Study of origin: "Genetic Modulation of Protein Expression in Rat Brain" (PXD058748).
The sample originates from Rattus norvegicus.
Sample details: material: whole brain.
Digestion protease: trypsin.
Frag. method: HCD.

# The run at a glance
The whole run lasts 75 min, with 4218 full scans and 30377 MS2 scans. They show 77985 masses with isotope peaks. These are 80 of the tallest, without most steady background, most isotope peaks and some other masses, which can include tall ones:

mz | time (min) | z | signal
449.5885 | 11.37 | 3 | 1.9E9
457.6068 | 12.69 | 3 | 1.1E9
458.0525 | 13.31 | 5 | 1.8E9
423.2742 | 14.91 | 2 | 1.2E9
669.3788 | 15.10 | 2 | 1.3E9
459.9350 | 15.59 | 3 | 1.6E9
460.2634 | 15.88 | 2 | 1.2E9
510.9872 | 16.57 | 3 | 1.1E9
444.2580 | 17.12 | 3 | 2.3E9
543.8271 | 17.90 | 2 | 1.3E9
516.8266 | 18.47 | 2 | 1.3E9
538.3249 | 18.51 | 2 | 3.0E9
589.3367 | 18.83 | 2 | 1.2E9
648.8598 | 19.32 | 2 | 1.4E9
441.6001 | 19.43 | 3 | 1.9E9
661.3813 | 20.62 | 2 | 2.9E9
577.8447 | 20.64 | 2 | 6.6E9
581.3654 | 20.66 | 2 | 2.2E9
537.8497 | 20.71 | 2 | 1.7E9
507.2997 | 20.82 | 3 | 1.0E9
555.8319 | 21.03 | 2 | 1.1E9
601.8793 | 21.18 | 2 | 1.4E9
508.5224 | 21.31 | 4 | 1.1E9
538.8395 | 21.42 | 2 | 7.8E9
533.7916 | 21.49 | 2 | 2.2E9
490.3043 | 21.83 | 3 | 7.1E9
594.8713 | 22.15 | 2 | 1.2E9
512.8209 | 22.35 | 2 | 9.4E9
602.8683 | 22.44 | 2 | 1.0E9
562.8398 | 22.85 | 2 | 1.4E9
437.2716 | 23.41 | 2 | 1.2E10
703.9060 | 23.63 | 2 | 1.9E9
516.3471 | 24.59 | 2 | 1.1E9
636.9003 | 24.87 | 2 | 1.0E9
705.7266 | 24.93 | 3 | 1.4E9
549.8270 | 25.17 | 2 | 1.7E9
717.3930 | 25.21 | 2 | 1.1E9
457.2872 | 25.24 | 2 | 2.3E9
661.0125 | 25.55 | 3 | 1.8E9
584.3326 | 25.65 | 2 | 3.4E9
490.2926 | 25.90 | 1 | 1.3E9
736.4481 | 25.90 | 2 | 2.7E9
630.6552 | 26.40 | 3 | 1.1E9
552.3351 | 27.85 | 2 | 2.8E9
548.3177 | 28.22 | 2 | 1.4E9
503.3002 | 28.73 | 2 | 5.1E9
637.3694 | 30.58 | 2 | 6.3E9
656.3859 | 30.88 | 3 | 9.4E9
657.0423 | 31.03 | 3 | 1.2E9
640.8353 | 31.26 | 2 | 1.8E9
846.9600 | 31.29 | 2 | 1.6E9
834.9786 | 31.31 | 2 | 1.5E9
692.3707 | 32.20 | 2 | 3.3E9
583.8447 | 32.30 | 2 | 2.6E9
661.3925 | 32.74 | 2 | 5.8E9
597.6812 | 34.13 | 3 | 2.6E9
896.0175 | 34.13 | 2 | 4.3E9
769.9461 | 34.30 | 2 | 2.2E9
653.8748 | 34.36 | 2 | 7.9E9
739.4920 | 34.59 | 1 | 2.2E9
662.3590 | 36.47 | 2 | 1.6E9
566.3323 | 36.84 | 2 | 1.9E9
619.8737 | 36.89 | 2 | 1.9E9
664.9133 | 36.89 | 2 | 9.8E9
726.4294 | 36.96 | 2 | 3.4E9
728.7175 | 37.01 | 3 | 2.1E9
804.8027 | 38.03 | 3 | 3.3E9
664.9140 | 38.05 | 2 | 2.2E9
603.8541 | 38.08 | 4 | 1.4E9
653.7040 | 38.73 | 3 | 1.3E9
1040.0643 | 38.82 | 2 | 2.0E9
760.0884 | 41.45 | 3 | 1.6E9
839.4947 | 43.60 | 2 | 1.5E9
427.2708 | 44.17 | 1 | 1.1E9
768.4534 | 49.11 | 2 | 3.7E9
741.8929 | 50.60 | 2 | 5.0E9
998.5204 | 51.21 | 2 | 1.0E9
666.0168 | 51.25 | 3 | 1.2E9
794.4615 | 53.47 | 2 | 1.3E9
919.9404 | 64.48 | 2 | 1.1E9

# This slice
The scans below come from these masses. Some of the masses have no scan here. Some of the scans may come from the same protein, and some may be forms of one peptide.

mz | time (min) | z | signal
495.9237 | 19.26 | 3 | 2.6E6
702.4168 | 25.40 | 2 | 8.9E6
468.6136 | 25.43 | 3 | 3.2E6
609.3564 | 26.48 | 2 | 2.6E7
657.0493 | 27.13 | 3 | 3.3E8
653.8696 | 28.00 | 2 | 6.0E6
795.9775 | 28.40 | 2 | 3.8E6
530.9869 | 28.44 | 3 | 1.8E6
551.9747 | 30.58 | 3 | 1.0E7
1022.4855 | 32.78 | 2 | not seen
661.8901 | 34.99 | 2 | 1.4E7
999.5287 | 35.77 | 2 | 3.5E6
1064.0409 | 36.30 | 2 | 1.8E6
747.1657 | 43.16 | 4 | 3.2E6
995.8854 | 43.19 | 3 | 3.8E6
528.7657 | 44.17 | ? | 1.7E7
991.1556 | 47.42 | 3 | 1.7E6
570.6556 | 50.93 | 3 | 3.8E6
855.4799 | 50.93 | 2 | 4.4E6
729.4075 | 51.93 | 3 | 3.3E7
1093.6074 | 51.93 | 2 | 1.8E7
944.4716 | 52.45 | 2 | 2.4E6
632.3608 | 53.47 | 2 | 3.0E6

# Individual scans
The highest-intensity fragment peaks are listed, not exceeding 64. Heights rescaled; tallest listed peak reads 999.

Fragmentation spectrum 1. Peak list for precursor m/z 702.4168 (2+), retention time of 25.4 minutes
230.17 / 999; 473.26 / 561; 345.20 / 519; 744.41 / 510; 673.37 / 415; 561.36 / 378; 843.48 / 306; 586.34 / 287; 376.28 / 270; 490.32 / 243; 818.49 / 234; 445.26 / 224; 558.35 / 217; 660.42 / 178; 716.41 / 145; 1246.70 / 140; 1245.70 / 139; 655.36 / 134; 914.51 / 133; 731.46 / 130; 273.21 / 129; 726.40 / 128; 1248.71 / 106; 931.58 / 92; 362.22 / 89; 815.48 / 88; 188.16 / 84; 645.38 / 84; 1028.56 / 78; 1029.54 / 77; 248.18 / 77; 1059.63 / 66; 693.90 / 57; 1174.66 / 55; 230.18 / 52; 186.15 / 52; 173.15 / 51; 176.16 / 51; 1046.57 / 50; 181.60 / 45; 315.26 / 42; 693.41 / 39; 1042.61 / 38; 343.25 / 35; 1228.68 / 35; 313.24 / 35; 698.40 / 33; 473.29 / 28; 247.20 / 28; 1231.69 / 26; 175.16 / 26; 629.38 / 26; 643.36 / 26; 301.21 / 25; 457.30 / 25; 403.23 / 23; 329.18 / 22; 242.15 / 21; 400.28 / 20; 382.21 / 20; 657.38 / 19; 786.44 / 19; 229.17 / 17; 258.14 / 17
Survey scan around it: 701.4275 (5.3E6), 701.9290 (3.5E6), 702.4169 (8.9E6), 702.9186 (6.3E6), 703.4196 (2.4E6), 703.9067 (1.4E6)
Fragment annotation: intact tag 230.17 | int(QL) 242.15 | int(SAV) 258.14 | int(QLS) 329.18 | b(1) 345.20 | y(1) 376.28 | a(2) 445.26 | b(2) 473.26 | y(2)-NH3 473.29 | y(2) 490.32 | a(3) 558.35 | y(3) 561.36 | b(3) 586.34 | a(4) 645.38 | b(4)-H2O 655.36 | y(4) 660.42 | b(4) 673.37 | parent-H2O++ 693.41 | parent-NH3++ 693.90 | a(5) 716.41 | b(5)-H2O 726.40 | y(5) 731.46 | b(5) 744.41 | a(6) 815.48 | y(6) 818.49 | b(6) 843.48 | b(7) 914.51 | y(7) 931.58 | b(8) 1028.56 | y(8)-NH3 1042.61 | y(8) 1059.63
Top candidate: [TMT6plex]-DQLSAVANK[TMT6plex]
Estimated confidence: very strong
Source protein: COMM domain containing 9 (Commd9, Q3MIE7)

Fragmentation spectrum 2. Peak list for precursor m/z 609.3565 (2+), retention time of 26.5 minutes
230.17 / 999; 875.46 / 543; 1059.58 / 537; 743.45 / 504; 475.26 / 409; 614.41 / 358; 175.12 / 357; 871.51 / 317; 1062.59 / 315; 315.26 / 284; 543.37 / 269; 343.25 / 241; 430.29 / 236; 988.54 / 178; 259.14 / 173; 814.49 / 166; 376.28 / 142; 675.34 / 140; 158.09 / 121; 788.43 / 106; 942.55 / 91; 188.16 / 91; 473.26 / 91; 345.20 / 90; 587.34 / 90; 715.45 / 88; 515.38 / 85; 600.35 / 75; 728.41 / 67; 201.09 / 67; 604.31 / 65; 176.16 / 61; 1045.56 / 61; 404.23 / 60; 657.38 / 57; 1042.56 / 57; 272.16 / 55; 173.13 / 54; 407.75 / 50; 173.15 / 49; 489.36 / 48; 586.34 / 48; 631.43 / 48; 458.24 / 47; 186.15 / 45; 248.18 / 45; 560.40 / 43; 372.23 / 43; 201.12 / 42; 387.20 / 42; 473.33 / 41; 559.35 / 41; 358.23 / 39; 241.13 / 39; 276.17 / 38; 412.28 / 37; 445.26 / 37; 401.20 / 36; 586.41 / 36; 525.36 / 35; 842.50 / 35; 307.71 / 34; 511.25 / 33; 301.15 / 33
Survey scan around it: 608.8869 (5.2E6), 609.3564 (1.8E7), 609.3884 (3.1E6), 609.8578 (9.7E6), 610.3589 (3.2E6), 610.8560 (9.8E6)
Fragment annotation: y(1)-NH3 158.09 | int(SL-CO) 173.13 | y(1) 175.12 | int(AE) 201.09 | int(SL) 201.12 | intact tag 230.17 | y(2)-NH3 259.14 | int(SLA) 272.16 | y(2) 276.17 | int(AGAT) 301.15 | a(1) 315.26 | b(1) 343.25 | y(4)-NH3 387.20 | int(SLAE) 401.20 | y(4) 404.23 | b(2)-H2O 412.28 | b(2) 430.29 | y(5)-NH3 458.24 | y(5) 475.26 | a(3) 515.38 | b(3)-H2O 525.36 | b(3) 543.37 | a(4) 586.41 | parent-H2O++ 600.35 | y(6) 604.31 | b(4) 614.41 | y(7) 675.34 | a(5) 715.45 | b(5) 743.45 | y(8) 788.43 | b(6) 814.49 | b(7) 871.51 | y(9) 875.46 | b(8) 942.55
Top candidate: [TMT6plex]-ISLAEAGATR
Estimated confidence: very strong
Source protein: D-ribitol-5-phosphate cytidylyltransferase (Crppa, Q5S6T3)
Likely co-fragmented peptide: [TMT6plex]-DQIAAIK[TMT6plex] (2+), giving y(1) 376.28 | b(2) 473.26 | y(2) 489.36 | y(3) 560.40 | b(3) 586.34 | y(4) 631.43 | b(4) 657.38 | b(5) 728.41

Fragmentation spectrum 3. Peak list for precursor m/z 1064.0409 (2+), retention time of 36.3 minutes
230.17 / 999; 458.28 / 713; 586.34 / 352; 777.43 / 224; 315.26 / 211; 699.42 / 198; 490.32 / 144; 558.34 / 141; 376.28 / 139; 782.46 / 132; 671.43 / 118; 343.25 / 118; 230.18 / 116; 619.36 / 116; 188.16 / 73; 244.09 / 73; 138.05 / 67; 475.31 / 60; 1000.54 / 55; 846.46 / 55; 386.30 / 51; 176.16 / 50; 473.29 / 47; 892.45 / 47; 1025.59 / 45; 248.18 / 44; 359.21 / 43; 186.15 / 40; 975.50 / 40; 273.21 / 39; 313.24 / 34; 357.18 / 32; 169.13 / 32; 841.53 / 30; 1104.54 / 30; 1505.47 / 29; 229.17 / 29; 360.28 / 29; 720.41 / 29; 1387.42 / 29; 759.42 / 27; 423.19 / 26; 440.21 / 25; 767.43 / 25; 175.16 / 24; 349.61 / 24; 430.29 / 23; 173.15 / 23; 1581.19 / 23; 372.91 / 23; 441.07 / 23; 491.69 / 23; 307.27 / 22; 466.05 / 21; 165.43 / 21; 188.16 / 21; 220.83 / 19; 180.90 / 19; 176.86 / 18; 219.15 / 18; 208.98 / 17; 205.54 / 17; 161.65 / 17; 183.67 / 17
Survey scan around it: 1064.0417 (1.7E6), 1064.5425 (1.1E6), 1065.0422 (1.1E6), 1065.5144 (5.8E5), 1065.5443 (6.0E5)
Fragment annotation: intact tag 230.17 | int(DQ) 244.09 | a(1) 315.26 | b(1) 343.25 | int(DQL) 357.18 | y(1) 376.28 | a(2) 430.29 | b(2) 458.28 | y(2)-NH3 473.29 | y(2) 490.32 | a(3) 558.34 | b(3) 586.34 | y(3) 619.36 | a(4) 671.43 | b(4) 699.42 | y(4) 720.41 | y(5)-H2O 759.42 | y(5) 777.43 | b(5)-CH4SO 782.46 | b(5) 846.46 | y(6) 892.45 | y(7)-CH4SO 975.50 | y(8)-CH4SO 1104.54
Top candidate: [TMT6plex]-IDQLM[Oxidation]IEM[Oxidation]DGTENK[TMT6plex]
Estimated confidence: very strong
Source protein: Alpha-enolase (Eno1, P04764)

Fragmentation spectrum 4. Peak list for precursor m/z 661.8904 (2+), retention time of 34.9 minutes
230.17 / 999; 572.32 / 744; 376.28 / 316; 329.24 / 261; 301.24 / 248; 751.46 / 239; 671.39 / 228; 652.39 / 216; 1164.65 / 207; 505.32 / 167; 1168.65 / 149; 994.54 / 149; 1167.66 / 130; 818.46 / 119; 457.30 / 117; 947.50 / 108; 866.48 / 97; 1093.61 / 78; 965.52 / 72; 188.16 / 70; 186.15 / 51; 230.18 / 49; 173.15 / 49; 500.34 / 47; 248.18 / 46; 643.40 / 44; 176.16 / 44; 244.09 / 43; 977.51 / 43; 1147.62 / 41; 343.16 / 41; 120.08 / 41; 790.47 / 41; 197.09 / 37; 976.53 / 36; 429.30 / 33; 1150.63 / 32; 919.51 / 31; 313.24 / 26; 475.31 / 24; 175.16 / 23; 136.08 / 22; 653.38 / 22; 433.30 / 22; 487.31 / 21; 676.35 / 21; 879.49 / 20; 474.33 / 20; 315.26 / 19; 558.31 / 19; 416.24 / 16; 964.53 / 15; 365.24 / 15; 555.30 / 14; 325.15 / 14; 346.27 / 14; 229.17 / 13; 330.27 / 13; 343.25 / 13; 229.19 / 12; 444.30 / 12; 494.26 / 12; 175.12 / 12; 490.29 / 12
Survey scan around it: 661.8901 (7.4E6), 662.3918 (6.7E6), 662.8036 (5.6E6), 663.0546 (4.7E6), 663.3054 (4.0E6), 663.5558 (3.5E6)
Fragment annotation: F immonium 120.08 | intact tag 230.17 | int(QD) 244.09 | a(1) 301.24 | b(1) 329.24 | int(QDV) 343.16 | y(1) 376.28 | a(2) 429.30 | b(2) 457.30 | y(2)-H2O 487.31 | y(2) 505.32 | b(3)-NH3 555.30 | b(3) 572.32 | a(4) 643.40 | y(3) 652.39 | parent-NH3++ 653.38 | b(4) 671.39 | y(4) 751.46 | a(5) 790.47 | b(5) 818.46 | y(5) 866.48 | a(6) 919.51 | b(6) 947.50 | y(6)-H2O 976.53 | y(6)-NH3 977.51 | y(6) 994.54
Top candidate: [TMT6plex]-VQDVFEK[TMT6plex]
Estimated confidence: very strong
Source protein: Voltage-dependent calcium channel subunit alpha-2/delta-2 (Cacna2d2, Q8CFG6)

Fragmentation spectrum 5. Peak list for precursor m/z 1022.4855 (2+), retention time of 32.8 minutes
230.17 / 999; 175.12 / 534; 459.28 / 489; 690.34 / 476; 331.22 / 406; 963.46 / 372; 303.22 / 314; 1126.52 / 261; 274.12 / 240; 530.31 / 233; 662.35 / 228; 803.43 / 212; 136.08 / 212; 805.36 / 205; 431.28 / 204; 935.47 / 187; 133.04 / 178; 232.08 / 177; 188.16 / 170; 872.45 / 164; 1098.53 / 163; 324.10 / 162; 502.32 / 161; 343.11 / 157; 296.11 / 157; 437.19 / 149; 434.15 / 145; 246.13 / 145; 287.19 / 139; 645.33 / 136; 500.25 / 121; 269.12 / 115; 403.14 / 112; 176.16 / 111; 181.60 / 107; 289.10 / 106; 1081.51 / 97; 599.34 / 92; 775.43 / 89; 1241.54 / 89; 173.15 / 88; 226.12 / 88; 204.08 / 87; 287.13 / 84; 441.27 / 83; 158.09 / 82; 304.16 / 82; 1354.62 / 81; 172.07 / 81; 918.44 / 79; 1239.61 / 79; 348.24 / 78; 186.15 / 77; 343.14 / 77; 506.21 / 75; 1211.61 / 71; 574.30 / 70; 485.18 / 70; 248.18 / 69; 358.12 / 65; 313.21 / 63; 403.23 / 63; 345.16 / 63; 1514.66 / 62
Fragment annotation: C(cam) immonium 133.04 | Y immonium 136.08 | y(1)-NH3 158.09 | int(GN) 172.07 | y(1) 175.12 | int(AC[Carbamidomethyl]-CO) 204.08 | intact tag 230.17 | int(AC[Carbamidomethyl]) 232.08 | int(C[Carbamidomethyl]L-CO) 246.13 | int(C[Carbamidomethyl]L) 274.12 | y(2)-NH3 287.13 | int(C[Carbamidomethyl]AG) 289.10 | int(C[Carbamidomethyl]Y-CO) 296.11 | a(1) 303.22 | y(2) 304.16 | int(C[Carbamidomethyl]Y) 324.10 | b(1) 331.22 | int(AC[Carbamidomethyl]L) 345.16 | int(C[Carbamidomethyl]AGN) 403.14 | y(3) 403.23 | a(2) 431.28 | int(C[Carbamidomethyl]LC[Carbamidomethyl]) 434.15 | int(LC[Carbamidomethyl]Y) 437.19 | b(2)-H2O 441.27 | b(2) 459.28 | y(4)-NH3 500.25 | a(3) 502.32 | b(3) 530.31 | y(5) 574.30 | y(6) 645.33 | a(4) 662.35 | b(4) 690.34 | a(5) 775.43 | b(5) 803.43 | y(7) 805.36 | y(8) 918.44 | a(6) 935.47 | b(6) 963.46 | y(9) 1081.51 | a(7) 1098.53 | b(7) 1126.52 | a(8) 1211.61 | b(8) 1239.61 | y(10) 1241.54 | y(11) 1354.62 | y(12) 1514.66
Top candidate: [TMT6plex]-TQAC[Carbamidomethyl]LC[Carbamidomethyl]YIC[Carbamidomethyl]AGNVER
Estimated confidence: very strong
Source protein: Protein transport protein Sec31A (Sec31a, Q9Z2Q1)

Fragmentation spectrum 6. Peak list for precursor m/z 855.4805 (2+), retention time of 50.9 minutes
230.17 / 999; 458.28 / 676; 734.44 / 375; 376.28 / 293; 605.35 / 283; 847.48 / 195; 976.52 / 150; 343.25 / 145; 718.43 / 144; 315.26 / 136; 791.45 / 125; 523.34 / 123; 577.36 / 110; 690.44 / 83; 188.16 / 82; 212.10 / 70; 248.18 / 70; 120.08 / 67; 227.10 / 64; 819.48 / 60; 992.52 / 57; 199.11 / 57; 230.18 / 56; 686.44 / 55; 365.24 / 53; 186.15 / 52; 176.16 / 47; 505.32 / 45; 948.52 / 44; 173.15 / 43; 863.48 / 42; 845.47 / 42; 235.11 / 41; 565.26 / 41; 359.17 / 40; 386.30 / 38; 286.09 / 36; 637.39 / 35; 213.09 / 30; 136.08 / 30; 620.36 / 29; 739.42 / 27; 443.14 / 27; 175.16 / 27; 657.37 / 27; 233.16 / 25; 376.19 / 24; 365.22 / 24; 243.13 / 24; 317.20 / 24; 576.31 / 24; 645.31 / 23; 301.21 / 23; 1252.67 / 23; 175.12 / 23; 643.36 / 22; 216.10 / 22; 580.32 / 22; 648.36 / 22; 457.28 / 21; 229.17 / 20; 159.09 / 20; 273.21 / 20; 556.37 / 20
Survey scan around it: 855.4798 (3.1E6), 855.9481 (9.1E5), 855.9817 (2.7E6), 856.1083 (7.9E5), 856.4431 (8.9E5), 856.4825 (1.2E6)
Fragment annotation: F immonium 120.08 | int(EP-CO) 199.11 | int(PN) 212.10 | int(EP) 227.10 | intact tag 230.17 | int(IE) 243.13 | a(1) 315.26 | b(1) 343.25 | int(PNF) 359.17 | int(DFI) 376.19 | y(1) 376.28 | b(2) 458.28 | y(2) 523.34 | a(3) 577.36 | b(3) 605.35 | y(3)-NH3 620.36 | y(3) 637.39 | a(4) 690.44 | b(4) 718.43 | y(4) 734.44 | a(5) 819.48 | y(5)-H2O 845.47 | b(5) 847.48 | y(5) 863.48 | a(6) 948.52 | b(6) 976.52 | y(6) 992.52 | y(8) 1252.67
Top candidate: [TMT6plex]-LDFIEEPNFK[TMT6plex]
Estimated confidence: very strong
Source protein: Voltage-dependent calcium channel subunit alpha-2/delta-2 (Cacna2d2, Q8CFG6)

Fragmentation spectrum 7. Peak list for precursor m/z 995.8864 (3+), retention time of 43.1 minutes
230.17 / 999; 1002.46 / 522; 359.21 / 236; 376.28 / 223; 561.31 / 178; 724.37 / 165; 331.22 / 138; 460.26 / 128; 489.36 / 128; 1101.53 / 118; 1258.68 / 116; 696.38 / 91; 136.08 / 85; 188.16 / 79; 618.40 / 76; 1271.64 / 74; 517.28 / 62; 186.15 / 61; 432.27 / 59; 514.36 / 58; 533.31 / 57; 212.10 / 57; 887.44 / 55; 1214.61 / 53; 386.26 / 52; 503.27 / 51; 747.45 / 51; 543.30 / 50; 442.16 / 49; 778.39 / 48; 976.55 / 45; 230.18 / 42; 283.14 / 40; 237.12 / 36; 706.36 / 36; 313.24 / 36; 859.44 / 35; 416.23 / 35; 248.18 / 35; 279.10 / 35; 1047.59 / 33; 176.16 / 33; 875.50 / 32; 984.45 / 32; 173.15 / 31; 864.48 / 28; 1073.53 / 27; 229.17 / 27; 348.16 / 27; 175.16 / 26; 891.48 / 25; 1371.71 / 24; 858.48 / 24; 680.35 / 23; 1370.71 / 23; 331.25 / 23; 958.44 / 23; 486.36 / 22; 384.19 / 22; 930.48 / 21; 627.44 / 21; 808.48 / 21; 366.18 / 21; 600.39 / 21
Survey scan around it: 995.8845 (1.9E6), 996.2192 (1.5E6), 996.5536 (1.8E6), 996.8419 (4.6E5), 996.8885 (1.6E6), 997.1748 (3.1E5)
Fragment annotation: Y immonium 136.08 | int(PN) 212.10 | intact tag 230.17 | int(YD) 279.10 | int(PNA) 283.14 | a(1) 331.22 | b(1) 359.21 | y(1) 376.28 | int(PNAT) 384.19 | a(2) 432.27 | int(YYD) 442.16 | b(2) 460.26 | y(2) 489.36 | int(GVK[TMT6plex]) 514.36 | a(3) 533.31 | b(3)-H2O 543.30 | b(3) 561.31 | y(3)-H2O 600.39 | y(3) 618.40 | int(LGVK[TMT6plex]) 627.44 | a(4) 696.38 | b(4)-H2O 706.36 | b(4) 724.37 | y(4) 747.45 | y(10)++ 808.48 | y(5)-NH3 858.48 | a(5) 859.44 | b(11)++ 864.48 | y(5) 875.50 | b(5) 887.44 | y(6) 976.55 | b(6)-H2O 984.45 | b(6) 1002.46 | y(7) 1047.59 | a(7) 1073.53 | b(7) 1101.53 | b(8) 1214.61 | y(9) 1258.68 | b(9) 1271.64 | b(10) 1370.71 | b(10) isotope 1371.71
Top candidate: [TMT6plex]-ETTYYDVLGVK[TMT6plex]PNATQEELK[TMT6plex]
Estimated confidence: very strong
Source protein: DnaJ homolog subfamily A member 1 (Dnaja1, P63036)

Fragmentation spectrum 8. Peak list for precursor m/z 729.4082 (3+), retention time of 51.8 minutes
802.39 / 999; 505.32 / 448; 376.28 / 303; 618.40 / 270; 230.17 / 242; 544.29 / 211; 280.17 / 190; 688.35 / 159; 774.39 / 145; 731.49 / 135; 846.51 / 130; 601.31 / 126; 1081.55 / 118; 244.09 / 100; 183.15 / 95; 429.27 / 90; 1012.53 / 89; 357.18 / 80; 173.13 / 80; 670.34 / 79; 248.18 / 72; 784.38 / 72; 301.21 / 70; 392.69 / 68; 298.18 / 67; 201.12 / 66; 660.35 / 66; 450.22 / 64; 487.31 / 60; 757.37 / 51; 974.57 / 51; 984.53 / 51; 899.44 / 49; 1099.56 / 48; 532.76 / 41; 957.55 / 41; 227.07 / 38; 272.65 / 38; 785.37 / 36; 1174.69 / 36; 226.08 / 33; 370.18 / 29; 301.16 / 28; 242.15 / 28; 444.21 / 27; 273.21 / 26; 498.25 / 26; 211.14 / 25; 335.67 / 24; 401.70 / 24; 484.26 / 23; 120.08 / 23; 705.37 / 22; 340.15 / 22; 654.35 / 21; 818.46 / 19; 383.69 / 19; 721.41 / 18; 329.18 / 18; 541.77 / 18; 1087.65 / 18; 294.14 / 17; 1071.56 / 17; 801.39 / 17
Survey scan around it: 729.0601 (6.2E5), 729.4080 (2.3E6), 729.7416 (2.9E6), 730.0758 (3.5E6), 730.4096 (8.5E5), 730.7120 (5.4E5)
Fragment annotation: int(LS-CO) 173.13 | int(PL-CO) 183.15 | int(LS) 201.12 | int(PL) 211.14 | intact tag 230.17 | int(LQ) 242.15 | int(QD) 244.09 | a(1) 273.21 | int(PLS-H2O) 280.17 | int(PLS) 298.18 | b(1) 301.21 | int(SLQ) 329.18 | int(LQD) 357.18 | y(1) 376.28 | b(2) 429.27 | int(SLQD) 444.21 | y(2)-H2O 487.31 | y(2) 505.32 | b(3) 544.29 | b(4) 601.31 | y(3) 618.40 | int(PLSLQD) 654.35 | a(5) 660.35 | b(5)-H2O 670.34 | b(5) 688.35 | y(4) 731.49 | a(6) 774.39 | b(6)-H2O 784.38 | b(6)-NH3 785.37 | b(6) 802.39 | y(5) 846.51 | b(7) 899.44 | y(6)-NH3 957.55 | y(6) 974.57 | a(8) 984.53 | b(8) 1012.53 | a(9) 1071.56 | b(9)-H2O 1081.55 | y(7) 1087.65 | b(9) 1099.56 | y(8) 1174.69
Top candidate: [TMT6plex]-AQDGSNPLSLQDLIEK[TMT6plex]
Estimated confidence: very strong
Source protein: Protein transport protein Sec31A (Sec31a, Q9Z2Q1)

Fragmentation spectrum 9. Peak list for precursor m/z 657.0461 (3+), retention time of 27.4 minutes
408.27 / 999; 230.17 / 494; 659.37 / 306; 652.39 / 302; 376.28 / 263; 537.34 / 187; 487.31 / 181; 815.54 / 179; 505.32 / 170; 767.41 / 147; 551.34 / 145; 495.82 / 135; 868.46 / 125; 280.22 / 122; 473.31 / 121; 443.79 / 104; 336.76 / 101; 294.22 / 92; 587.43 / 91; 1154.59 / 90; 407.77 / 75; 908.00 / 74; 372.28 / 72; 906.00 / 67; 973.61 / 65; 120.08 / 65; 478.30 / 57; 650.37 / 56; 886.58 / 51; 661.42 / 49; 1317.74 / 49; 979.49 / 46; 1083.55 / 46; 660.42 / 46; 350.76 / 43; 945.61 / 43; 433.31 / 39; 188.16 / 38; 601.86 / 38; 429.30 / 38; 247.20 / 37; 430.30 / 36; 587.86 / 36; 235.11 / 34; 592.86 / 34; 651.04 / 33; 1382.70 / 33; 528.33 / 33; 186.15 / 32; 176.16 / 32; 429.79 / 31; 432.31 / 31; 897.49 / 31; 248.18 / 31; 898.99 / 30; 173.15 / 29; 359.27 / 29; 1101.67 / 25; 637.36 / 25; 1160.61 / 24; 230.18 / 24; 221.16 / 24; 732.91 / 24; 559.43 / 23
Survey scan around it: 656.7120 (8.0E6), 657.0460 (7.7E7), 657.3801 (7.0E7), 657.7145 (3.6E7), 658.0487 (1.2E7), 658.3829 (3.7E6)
Fragment annotation: F immonium 120.08 | intact tag 230.17 | b(1)++ 294.22 | b(2)++ 350.76 | y(1) 376.28 | b(3)++ 408.27 | b(4)++ 443.79 | b(5)-H2O++ 478.30 | b(5)++ 487.31 | y(2) 505.32 | b(6)++ 551.34 | a(1) 559.43 | b(1) 587.43 | b(7)-H2O++ 592.86 | b(7)++ 601.86 | b(8)-H2O++ 650.37 | parent-H2O+++ 651.04 | y(3) 652.39 | b(8)++ 659.37 | b(9)++ 732.91 | y(4) 767.41 | b(3) 815.54 | y(5) 868.46 | b(4) 886.58 | a(5) 945.61 | b(5) 973.61 | y(6)-NH3 979.49 | y(7) 1083.55 | b(6) 1101.67 | y(8) 1154.59 | b(8) 1317.74 | y(10) 1382.70
Top candidate: [TMT6plex]-K[TMT6plex]IDASQTDFEK[TMT6plex]
Estimated confidence: very strong
Source protein: Protein transport protein Sec31A (Sec31a, Q9Z2Q1)

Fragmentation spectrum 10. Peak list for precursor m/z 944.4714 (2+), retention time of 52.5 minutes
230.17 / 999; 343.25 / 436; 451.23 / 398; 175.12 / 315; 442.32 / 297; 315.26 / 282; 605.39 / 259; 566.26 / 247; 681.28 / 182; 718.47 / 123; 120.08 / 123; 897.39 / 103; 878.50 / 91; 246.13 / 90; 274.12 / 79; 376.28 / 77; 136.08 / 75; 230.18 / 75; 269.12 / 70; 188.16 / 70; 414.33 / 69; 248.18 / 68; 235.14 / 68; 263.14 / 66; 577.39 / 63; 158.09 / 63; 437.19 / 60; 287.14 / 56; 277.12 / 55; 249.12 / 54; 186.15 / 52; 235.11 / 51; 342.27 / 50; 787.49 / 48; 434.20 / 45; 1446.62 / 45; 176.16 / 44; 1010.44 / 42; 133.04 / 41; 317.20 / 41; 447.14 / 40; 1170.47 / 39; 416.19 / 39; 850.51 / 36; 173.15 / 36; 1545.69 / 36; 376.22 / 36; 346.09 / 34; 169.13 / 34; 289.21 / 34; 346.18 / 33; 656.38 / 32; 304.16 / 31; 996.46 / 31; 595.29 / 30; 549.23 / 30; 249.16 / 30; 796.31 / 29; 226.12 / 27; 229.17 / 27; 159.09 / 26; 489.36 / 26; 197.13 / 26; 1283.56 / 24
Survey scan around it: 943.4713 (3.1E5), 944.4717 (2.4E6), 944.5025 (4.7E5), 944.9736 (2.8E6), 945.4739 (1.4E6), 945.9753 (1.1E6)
Fragment annotation: F immonium 120.08 | C(cam) immonium 133.04 | Y immonium 136.08 | y(1)-NH3 158.09 | y(1) 175.12 | intact tag 230.17 | int(VY-CO) 235.14 | int(LC[Carbamidomethyl]-CO) 246.13 | int(FE-CO) 249.12 | int(VY) 263.14 | int(LC[Carbamidomethyl]) 274.12 | int(FE) 277.12 | y(2)-NH3 287.14 | y(2) 304.16 | a(1) 315.26 | b(1) 343.25 | int(DDD) 346.09 | int(VYL) 376.22 | a(2) 414.33 | y(3)-NH3 434.20 | int(YLC[Carbamidomethyl]) 437.19 | b(2) 442.32 | int(TDDD) 447.14 | y(3) 451.23 | y(4)-NH3 549.23 | y(4) 566.26 | a(3) 577.39 | b(3) 605.39 | y(5) 681.28 | b(4) 718.47 | y(6) 796.31 | a(5) 850.51 | b(5) 878.50 | y(8) 1010.44 | y(9) 1170.47 | y(10) 1283.56 | y(11) 1446.62 | y(12) 1545.69
Top candidate: [TMT6plex]-IVYLC[Carbamidomethyl]ITDDDFER
Estimated confidence: very strong
Source protein: Vesicle-associated membrane protein 7 (Vamp7, Q9JHW5)

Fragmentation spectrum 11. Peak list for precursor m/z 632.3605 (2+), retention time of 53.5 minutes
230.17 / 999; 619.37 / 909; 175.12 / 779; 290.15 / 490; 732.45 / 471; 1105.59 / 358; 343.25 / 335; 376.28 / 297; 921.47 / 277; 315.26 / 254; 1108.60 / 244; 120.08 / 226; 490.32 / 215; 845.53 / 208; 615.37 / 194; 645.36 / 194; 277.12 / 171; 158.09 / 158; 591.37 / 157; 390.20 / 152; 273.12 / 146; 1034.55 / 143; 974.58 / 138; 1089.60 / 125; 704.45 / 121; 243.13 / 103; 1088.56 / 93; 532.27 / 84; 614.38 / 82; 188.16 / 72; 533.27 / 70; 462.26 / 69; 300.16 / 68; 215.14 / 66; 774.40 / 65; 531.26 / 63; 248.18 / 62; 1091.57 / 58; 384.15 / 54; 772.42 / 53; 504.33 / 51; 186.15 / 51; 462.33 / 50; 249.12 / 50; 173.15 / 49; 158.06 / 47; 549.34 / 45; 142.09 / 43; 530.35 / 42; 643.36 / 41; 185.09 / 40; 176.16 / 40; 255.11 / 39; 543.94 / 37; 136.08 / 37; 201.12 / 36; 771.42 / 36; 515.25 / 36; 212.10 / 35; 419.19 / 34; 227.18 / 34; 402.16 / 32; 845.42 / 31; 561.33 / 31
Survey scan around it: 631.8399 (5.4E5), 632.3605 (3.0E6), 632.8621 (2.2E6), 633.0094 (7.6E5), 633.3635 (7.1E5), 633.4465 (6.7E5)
Fragment annotation: F immonium 120.08 | y(1)-NH3 158.09 | y(1) 175.12 | int(EI-CO) 215.14 | int(IL) 227.18 | intact tag 230.17 | int(EI) 243.13 | int(FE-CO) 249.12 | y(2)-NH3 273.12 | int(FE) 277.12 | y(2) 290.15 | a(1) 315.26 | b(1) 343.25 | int(FEI) 390.20 | y(3)-NH3 402.16 | y(3) 419.19 | a(2) 462.33 | b(2) 490.32 | y(4)-NH3 515.25 | y(4) 532.27 | a(3) 591.37 | b(3) 619.37 | y(5) 645.36 | a(4) 704.45 | b(4) 732.45 | y(6) 774.40 | b(5) 845.53 | y(7) 921.47 | b(6) 974.58 | b(7) 1089.60
Top candidate: [TMT6plex]-LFEILEDR
Estimated confidence: very strong
Source protein: RING-type E3 ubiquitin transferase (Trim36, F1LY63)

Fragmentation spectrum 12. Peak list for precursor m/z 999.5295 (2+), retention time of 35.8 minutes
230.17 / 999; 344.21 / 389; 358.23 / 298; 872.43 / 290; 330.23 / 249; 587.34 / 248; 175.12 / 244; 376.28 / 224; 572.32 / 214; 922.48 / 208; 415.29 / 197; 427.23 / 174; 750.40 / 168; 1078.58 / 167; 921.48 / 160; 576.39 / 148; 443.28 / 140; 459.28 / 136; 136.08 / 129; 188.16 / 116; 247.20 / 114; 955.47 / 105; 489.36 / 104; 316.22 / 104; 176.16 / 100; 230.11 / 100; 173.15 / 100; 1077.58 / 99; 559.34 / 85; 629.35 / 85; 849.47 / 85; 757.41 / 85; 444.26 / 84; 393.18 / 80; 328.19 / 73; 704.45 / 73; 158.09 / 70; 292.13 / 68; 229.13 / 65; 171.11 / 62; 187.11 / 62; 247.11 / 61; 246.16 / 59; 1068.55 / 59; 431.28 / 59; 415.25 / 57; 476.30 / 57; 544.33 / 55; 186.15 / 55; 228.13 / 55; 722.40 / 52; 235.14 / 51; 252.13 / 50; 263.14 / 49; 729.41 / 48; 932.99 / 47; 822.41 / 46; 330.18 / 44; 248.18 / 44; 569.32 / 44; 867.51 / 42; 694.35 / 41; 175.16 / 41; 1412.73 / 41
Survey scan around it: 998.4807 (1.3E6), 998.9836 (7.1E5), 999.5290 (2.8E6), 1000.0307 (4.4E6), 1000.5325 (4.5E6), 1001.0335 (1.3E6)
Fragment annotation: Y immonium 136.08 | y(1)-NH3 158.09 | y(1) 175.12 | y(2)-NH3 229.13 | intact tag 230.17 | y(2) 246.16 | int(VLD) 328.19 | y(3)-NH3 330.18 | a(1) 330.23 | b(1) 358.23 | int(TQY) 393.18 | y(4)-NH3 427.23 | a(2) 431.28 | y(4) 444.26 | b(2) 459.28 | a(3) 559.34 | b(3)-H2O 569.32 | b(3) 587.34 | y(6) 694.35 | a(4) 722.40 | b(4) 750.40 | y(7) 822.41 | b(5) 849.47 | y(8) 921.48 | b(7) 1077.58
Top candidate: [TMT6plex]-QTQYVLDVQYSPTAR
Estimated confidence: very strong
Source protein: Cell adhesion molecule 4 (Cadm4, Q1WIM1)
Likely co-fragmented peptide: [TMT6plex]-NVEGQDM[Oxidation]LYQSLK[TMT6plex] (2+), giving y(1) 376.28 | b(2) 443.28 | y(2) 489.36 | b(3) 572.32 | y(3) 576.39 | b(4) 629.35 | y(4) 704.45 | b(5) 757.41 | y(5) 867.51 | b(6) 872.43

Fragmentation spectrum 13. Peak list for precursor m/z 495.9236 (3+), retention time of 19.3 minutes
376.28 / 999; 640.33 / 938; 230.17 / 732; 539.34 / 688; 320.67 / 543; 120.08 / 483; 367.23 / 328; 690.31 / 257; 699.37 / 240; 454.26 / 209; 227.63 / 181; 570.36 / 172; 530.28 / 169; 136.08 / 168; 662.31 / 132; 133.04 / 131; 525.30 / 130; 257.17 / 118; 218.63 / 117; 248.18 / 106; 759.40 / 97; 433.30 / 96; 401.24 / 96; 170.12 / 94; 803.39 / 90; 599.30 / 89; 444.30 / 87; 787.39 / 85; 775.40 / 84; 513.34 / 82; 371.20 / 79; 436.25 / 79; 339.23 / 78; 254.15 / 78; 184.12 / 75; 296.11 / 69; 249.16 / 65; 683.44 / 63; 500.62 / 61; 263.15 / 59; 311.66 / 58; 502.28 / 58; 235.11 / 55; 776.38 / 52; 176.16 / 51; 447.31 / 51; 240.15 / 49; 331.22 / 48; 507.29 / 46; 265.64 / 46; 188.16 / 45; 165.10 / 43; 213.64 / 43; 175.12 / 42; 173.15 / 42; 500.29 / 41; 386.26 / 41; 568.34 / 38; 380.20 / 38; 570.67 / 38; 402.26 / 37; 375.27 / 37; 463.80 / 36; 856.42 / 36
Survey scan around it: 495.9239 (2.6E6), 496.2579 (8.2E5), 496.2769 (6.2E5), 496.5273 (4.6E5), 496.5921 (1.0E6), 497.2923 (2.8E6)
Fragment annotation: F immonium 120.08 | C(cam) immonium 133.04 | Y immonium 136.08 | b(1)++ 184.12 | b(2)-H2O++ 218.63 | b(2)++ 227.63 | intact tag 230.17 | b(3)-H2O++ 254.15 | b(3)++ 263.15 | b(4)-H2O++ 311.66 | b(4)++ 320.67 | a(1) 339.23 | b(1) 367.23 | y(1) 376.28 | b(2)-H2O 436.25 | b(2) 454.26 | b(3)-H2O 507.29 | b(3) 525.30 | y(2) 539.34 | b(4) 640.33 | y(3) 699.37 | a(5) 759.40 | b(5) 787.39
Top candidate: [TMT6plex]-HSADFC[Carbamidomethyl]YK[TMT6plex]
Estimated confidence: very strong
Source protein: Sorbitol dehydrogenase (Sord, P27867)
Likely co-fragmented peptide: [TMT6plex]-GNEC[Carbamidomethyl]LLGHK[TMT6plex] (3+), giving b(2) 401.24 | y(2) 513.34 | b(3) 530.28 | y(3) 570.36 | y(4) 683.44 | b(4) 690.31 | b(5) 803.39

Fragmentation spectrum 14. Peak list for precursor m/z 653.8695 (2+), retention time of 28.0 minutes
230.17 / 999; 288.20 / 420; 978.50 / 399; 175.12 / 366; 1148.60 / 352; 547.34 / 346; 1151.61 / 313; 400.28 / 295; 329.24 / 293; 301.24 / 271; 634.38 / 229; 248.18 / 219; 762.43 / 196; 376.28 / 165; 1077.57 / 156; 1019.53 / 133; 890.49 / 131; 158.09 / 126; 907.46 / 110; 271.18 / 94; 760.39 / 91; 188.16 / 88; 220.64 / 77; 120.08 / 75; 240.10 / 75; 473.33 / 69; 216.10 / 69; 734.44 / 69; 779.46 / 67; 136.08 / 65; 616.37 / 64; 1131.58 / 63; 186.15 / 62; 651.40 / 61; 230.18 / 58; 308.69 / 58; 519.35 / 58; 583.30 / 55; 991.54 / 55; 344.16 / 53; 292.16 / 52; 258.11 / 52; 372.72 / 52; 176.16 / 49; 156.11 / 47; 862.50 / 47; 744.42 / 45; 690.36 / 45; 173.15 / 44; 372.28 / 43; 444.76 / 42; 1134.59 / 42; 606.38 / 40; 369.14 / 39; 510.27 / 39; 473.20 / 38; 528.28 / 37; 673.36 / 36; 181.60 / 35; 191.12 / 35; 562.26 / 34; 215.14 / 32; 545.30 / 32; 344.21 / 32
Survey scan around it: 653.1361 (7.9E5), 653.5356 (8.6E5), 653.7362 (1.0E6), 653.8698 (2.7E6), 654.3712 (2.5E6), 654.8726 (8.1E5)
Fragment annotation: F immonium 120.08 | y(1)-NH3 158.09 | y(1) 175.12 | int(SQ) 216.10 | intact tag 230.17 | int(QE-H2O) 240.10 | int(QE) 258.11 | y(2)-NH3 271.18 | y(2) 288.20 | a(1) 301.24 | b(1) 329.24 | int(SQQ) 344.16 | a(2) 372.28 | b(2) 400.28 | int(SQQE) 473.20 | a(3) 519.35 | y(4)-NH3 528.28 | y(4) 545.30 | b(3) 547.34 | a(4) 606.38 | b(4)-H2O 616.37 | b(4) 634.38 | y(5) 673.36 | a(5) 734.44 | b(5)-H2O 744.42 | y(6) 760.39 | b(5) 762.43 | a(6) 862.50 | b(6) 890.49 | y(7) 907.46 | y(8) 978.50 | a(7) 991.54 | b(7) 1019.53
Top candidate: [TMT6plex]-VAFSQQELR
Estimated confidence: very strong
Source protein: L-methionine (R)-S-oxide reductase (Msrb3, A0ABK0LXA1)

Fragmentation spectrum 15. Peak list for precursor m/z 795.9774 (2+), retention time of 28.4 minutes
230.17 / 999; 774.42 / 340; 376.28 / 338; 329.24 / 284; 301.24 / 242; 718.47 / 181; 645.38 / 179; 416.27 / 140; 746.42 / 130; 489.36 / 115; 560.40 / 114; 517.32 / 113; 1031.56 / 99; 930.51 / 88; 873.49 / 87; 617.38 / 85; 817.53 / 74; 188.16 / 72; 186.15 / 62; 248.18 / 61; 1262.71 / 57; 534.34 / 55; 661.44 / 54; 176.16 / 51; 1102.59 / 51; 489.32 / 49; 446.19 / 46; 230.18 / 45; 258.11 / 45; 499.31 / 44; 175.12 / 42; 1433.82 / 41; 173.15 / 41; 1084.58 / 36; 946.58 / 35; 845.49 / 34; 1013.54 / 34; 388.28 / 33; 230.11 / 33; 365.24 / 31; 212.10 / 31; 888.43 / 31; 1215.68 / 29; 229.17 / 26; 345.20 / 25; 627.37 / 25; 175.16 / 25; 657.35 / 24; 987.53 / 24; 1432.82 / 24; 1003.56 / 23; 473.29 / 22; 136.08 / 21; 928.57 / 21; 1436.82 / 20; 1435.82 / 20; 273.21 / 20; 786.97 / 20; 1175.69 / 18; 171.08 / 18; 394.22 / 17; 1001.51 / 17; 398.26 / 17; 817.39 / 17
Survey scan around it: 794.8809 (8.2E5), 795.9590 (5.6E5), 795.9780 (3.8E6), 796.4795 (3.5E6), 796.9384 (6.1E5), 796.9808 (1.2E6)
Fragment annotation: int(TQ-H2O) 212.10 | int(TQ) 230.11 | intact tag 230.17 | int(QE) 258.11 | a(1) 301.24 | b(1) 329.24 | y(1) 376.28 | a(2) 388.28 | b(2)-H2O 398.26 | b(2) 416.27 | int(STQE) 446.19 | a(3) 489.32 | y(2) 489.36 | b(3)-H2O 499.31 | b(3) 517.32 | y(3) 560.40 | a(4) 617.38 | b(4)-H2O 627.37 | b(4) 645.38 | y(4) 661.44 | y(5) 718.47 | a(5) 746.42 | b(5) 774.42 | parent-H2O++ 786.97 | y(6) 817.53 | a(6) 845.49 | b(6) 873.49 | y(7)-H2O 928.57 | b(7) 930.51 | y(7) 946.58 | a(8) 1003.56 | b(8)-H2O 1013.54 | b(8) 1031.56 | b(9)-H2O 1084.58 | b(9) 1102.59 | y(9) 1175.69 | b(10) 1215.68 | y(10) 1262.71
Top candidate: [TMT6plex]-VSTQEVGTAIK[TMT6plex]
Estimated confidence: very strong
Source protein: Telomeric repeat-binding factor 2-interacting protein 1 (Terf2ip, Q5EAN7)

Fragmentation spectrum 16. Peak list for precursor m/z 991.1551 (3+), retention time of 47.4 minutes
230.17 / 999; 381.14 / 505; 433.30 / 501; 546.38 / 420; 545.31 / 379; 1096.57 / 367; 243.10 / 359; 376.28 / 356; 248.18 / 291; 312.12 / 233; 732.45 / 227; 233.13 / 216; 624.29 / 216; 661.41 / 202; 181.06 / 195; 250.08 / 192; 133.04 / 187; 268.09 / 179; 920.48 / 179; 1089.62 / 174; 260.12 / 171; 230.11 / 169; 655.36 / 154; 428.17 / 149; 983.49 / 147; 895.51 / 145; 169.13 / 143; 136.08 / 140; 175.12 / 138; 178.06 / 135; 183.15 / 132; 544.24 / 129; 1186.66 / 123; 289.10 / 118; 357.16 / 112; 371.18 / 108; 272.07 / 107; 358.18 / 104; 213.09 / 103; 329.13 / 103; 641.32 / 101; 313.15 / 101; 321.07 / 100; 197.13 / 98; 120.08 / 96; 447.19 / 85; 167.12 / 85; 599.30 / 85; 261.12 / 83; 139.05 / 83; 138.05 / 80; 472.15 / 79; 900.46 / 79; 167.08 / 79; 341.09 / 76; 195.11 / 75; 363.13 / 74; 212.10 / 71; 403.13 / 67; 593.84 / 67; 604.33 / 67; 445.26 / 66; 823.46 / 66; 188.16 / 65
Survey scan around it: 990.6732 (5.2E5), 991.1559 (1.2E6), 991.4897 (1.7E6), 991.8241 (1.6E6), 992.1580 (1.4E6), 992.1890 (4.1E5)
Fragment annotation: C(cam) immonium 133.04 | Y immonium 136.08 | intact tag 230.17 | b(2) 243.10 | int(C[Carbamidomethyl]VP) 357.16 | int(PPY) 358.18 | int(PIC[Carbamidomethyl]) 371.18 | y(1) 376.28 | b(3) 403.13 | y(2) 433.30 | int(PYAD) 447.19 | int(PPYAD) 544.24 | y(8)++ 545.31 | y(3) 546.38 | y(9)++ 593.84 | int(PVC[Carbamidomethyl]QR) 641.32 | y(4) 661.41 | y(5) 732.45 | y(6) 895.51 | y(8) 1089.62 | y(9) 1186.66
Top candidate: [Acetyl]-AEC[Carbamidomethyl]C[Carbamidomethyl]VPVC[Carbamidomethyl]QRPIC[Carbamidomethyl]IPPPYADLGK[TMT6plex]
Estimated confidence: strong
Source protein: Non-selective voltage-gated ion channel VDAC2 (Vdac2, P81155)

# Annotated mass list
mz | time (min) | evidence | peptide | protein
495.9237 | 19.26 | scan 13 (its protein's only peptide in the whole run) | [TMT6plex]-HSADFC[Carbamidomethyl]YK[TMT6plex] | Sord (rests on one peptide)
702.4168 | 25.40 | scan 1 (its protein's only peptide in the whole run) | [TMT6plex]-DQLSAVANK[TMT6plex] | Commd9 (rests on one peptide)
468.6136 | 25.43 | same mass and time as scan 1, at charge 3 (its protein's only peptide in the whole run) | [TMT6plex]-DQLSAVANK[TMT6plex] | Commd9 (rests on one peptide)
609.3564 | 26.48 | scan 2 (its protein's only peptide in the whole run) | [TMT6plex]-ISLAEAGATR | Crppa (rests on one peptide)
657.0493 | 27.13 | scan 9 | [TMT6plex]-K[TMT6plex]IDASQTDFEK[TMT6plex] | Sec31a
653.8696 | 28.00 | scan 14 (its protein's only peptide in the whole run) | [TMT6plex]-VAFSQQELR | Msrb3 (rests on one peptide)
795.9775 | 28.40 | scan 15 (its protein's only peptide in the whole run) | [TMT6plex]-VSTQEVGTAIK[TMT6plex] | Terf2ip (rests on one peptide)
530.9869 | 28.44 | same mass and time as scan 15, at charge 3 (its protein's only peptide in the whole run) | [TMT6plex]-VSTQEVGTAIK[TMT6plex] | Terf2ip (rests on one peptide)
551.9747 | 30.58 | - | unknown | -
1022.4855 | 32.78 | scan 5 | [TMT6plex]-TQAC[Carbamidomethyl]LC[Carbamidomethyl]YIC[Carbamidomethyl]AGNVER | Sec31a
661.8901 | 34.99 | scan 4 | [TMT6plex]-VQDVFEK[TMT6plex] | Cacna2d2
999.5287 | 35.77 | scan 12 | [TMT6plex]-QTQYVLDVQYSPTAR | Cadm4
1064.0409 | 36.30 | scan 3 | [TMT6plex]-IDQLM[Oxidation]IEM[Oxidation]DGTENK[TMT6plex] | Eno1
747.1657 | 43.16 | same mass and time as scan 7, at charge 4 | [TMT6plex]-ETTYYDVLGVK[TMT6plex]PNATQEELK[TMT6plex] | Dnaja1
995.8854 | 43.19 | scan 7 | [TMT6plex]-ETTYYDVLGVK[TMT6plex]PNATQEELK[TMT6plex] | Dnaja1
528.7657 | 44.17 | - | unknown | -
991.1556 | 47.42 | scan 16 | [Acetyl]-AEC[Carbamidomethyl]C[Carbamidomethyl]VPVC[Carbamidomethyl]QRPIC[Carbamidomethyl]IPPPYADLGK[TMT6plex] | Vdac2
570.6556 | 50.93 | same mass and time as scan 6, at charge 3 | [TMT6plex]-LDFIEEPNFK[TMT6plex] | Cacna2d2
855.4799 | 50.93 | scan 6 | [TMT6plex]-LDFIEEPNFK[TMT6plex] | Cacna2d2
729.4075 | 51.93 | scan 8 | [TMT6plex]-AQDGSNPLSLQDLIEK[TMT6plex] | Sec31a
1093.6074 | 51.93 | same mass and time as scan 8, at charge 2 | [TMT6plex]-AQDGSNPLSLQDLIEK[TMT6plex] | Sec31a
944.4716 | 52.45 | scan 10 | [TMT6plex]-IVYLC[Carbamidomethyl]ITDDDFER | Vamp7
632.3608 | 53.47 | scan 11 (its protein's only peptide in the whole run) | [TMT6plex]-LFEILEDR | Trim36 (rests on one peptide)

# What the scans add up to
- Scans 4 and 6: 2 peptides of Voltage-dependent calcium channel subunit alpha-2/delta-2 (Cacna2d2, Q8CFG6). These scans cover residues 192-201 and 410-416 of its 1157 residues.
- Scans 5, 8 and 9: 3 peptides of Protein transport protein Sec31A (Sec31a, Q9Z2Q1). These scans cover residues 460-470, 686-700 and 708-723 of its 1249 residues.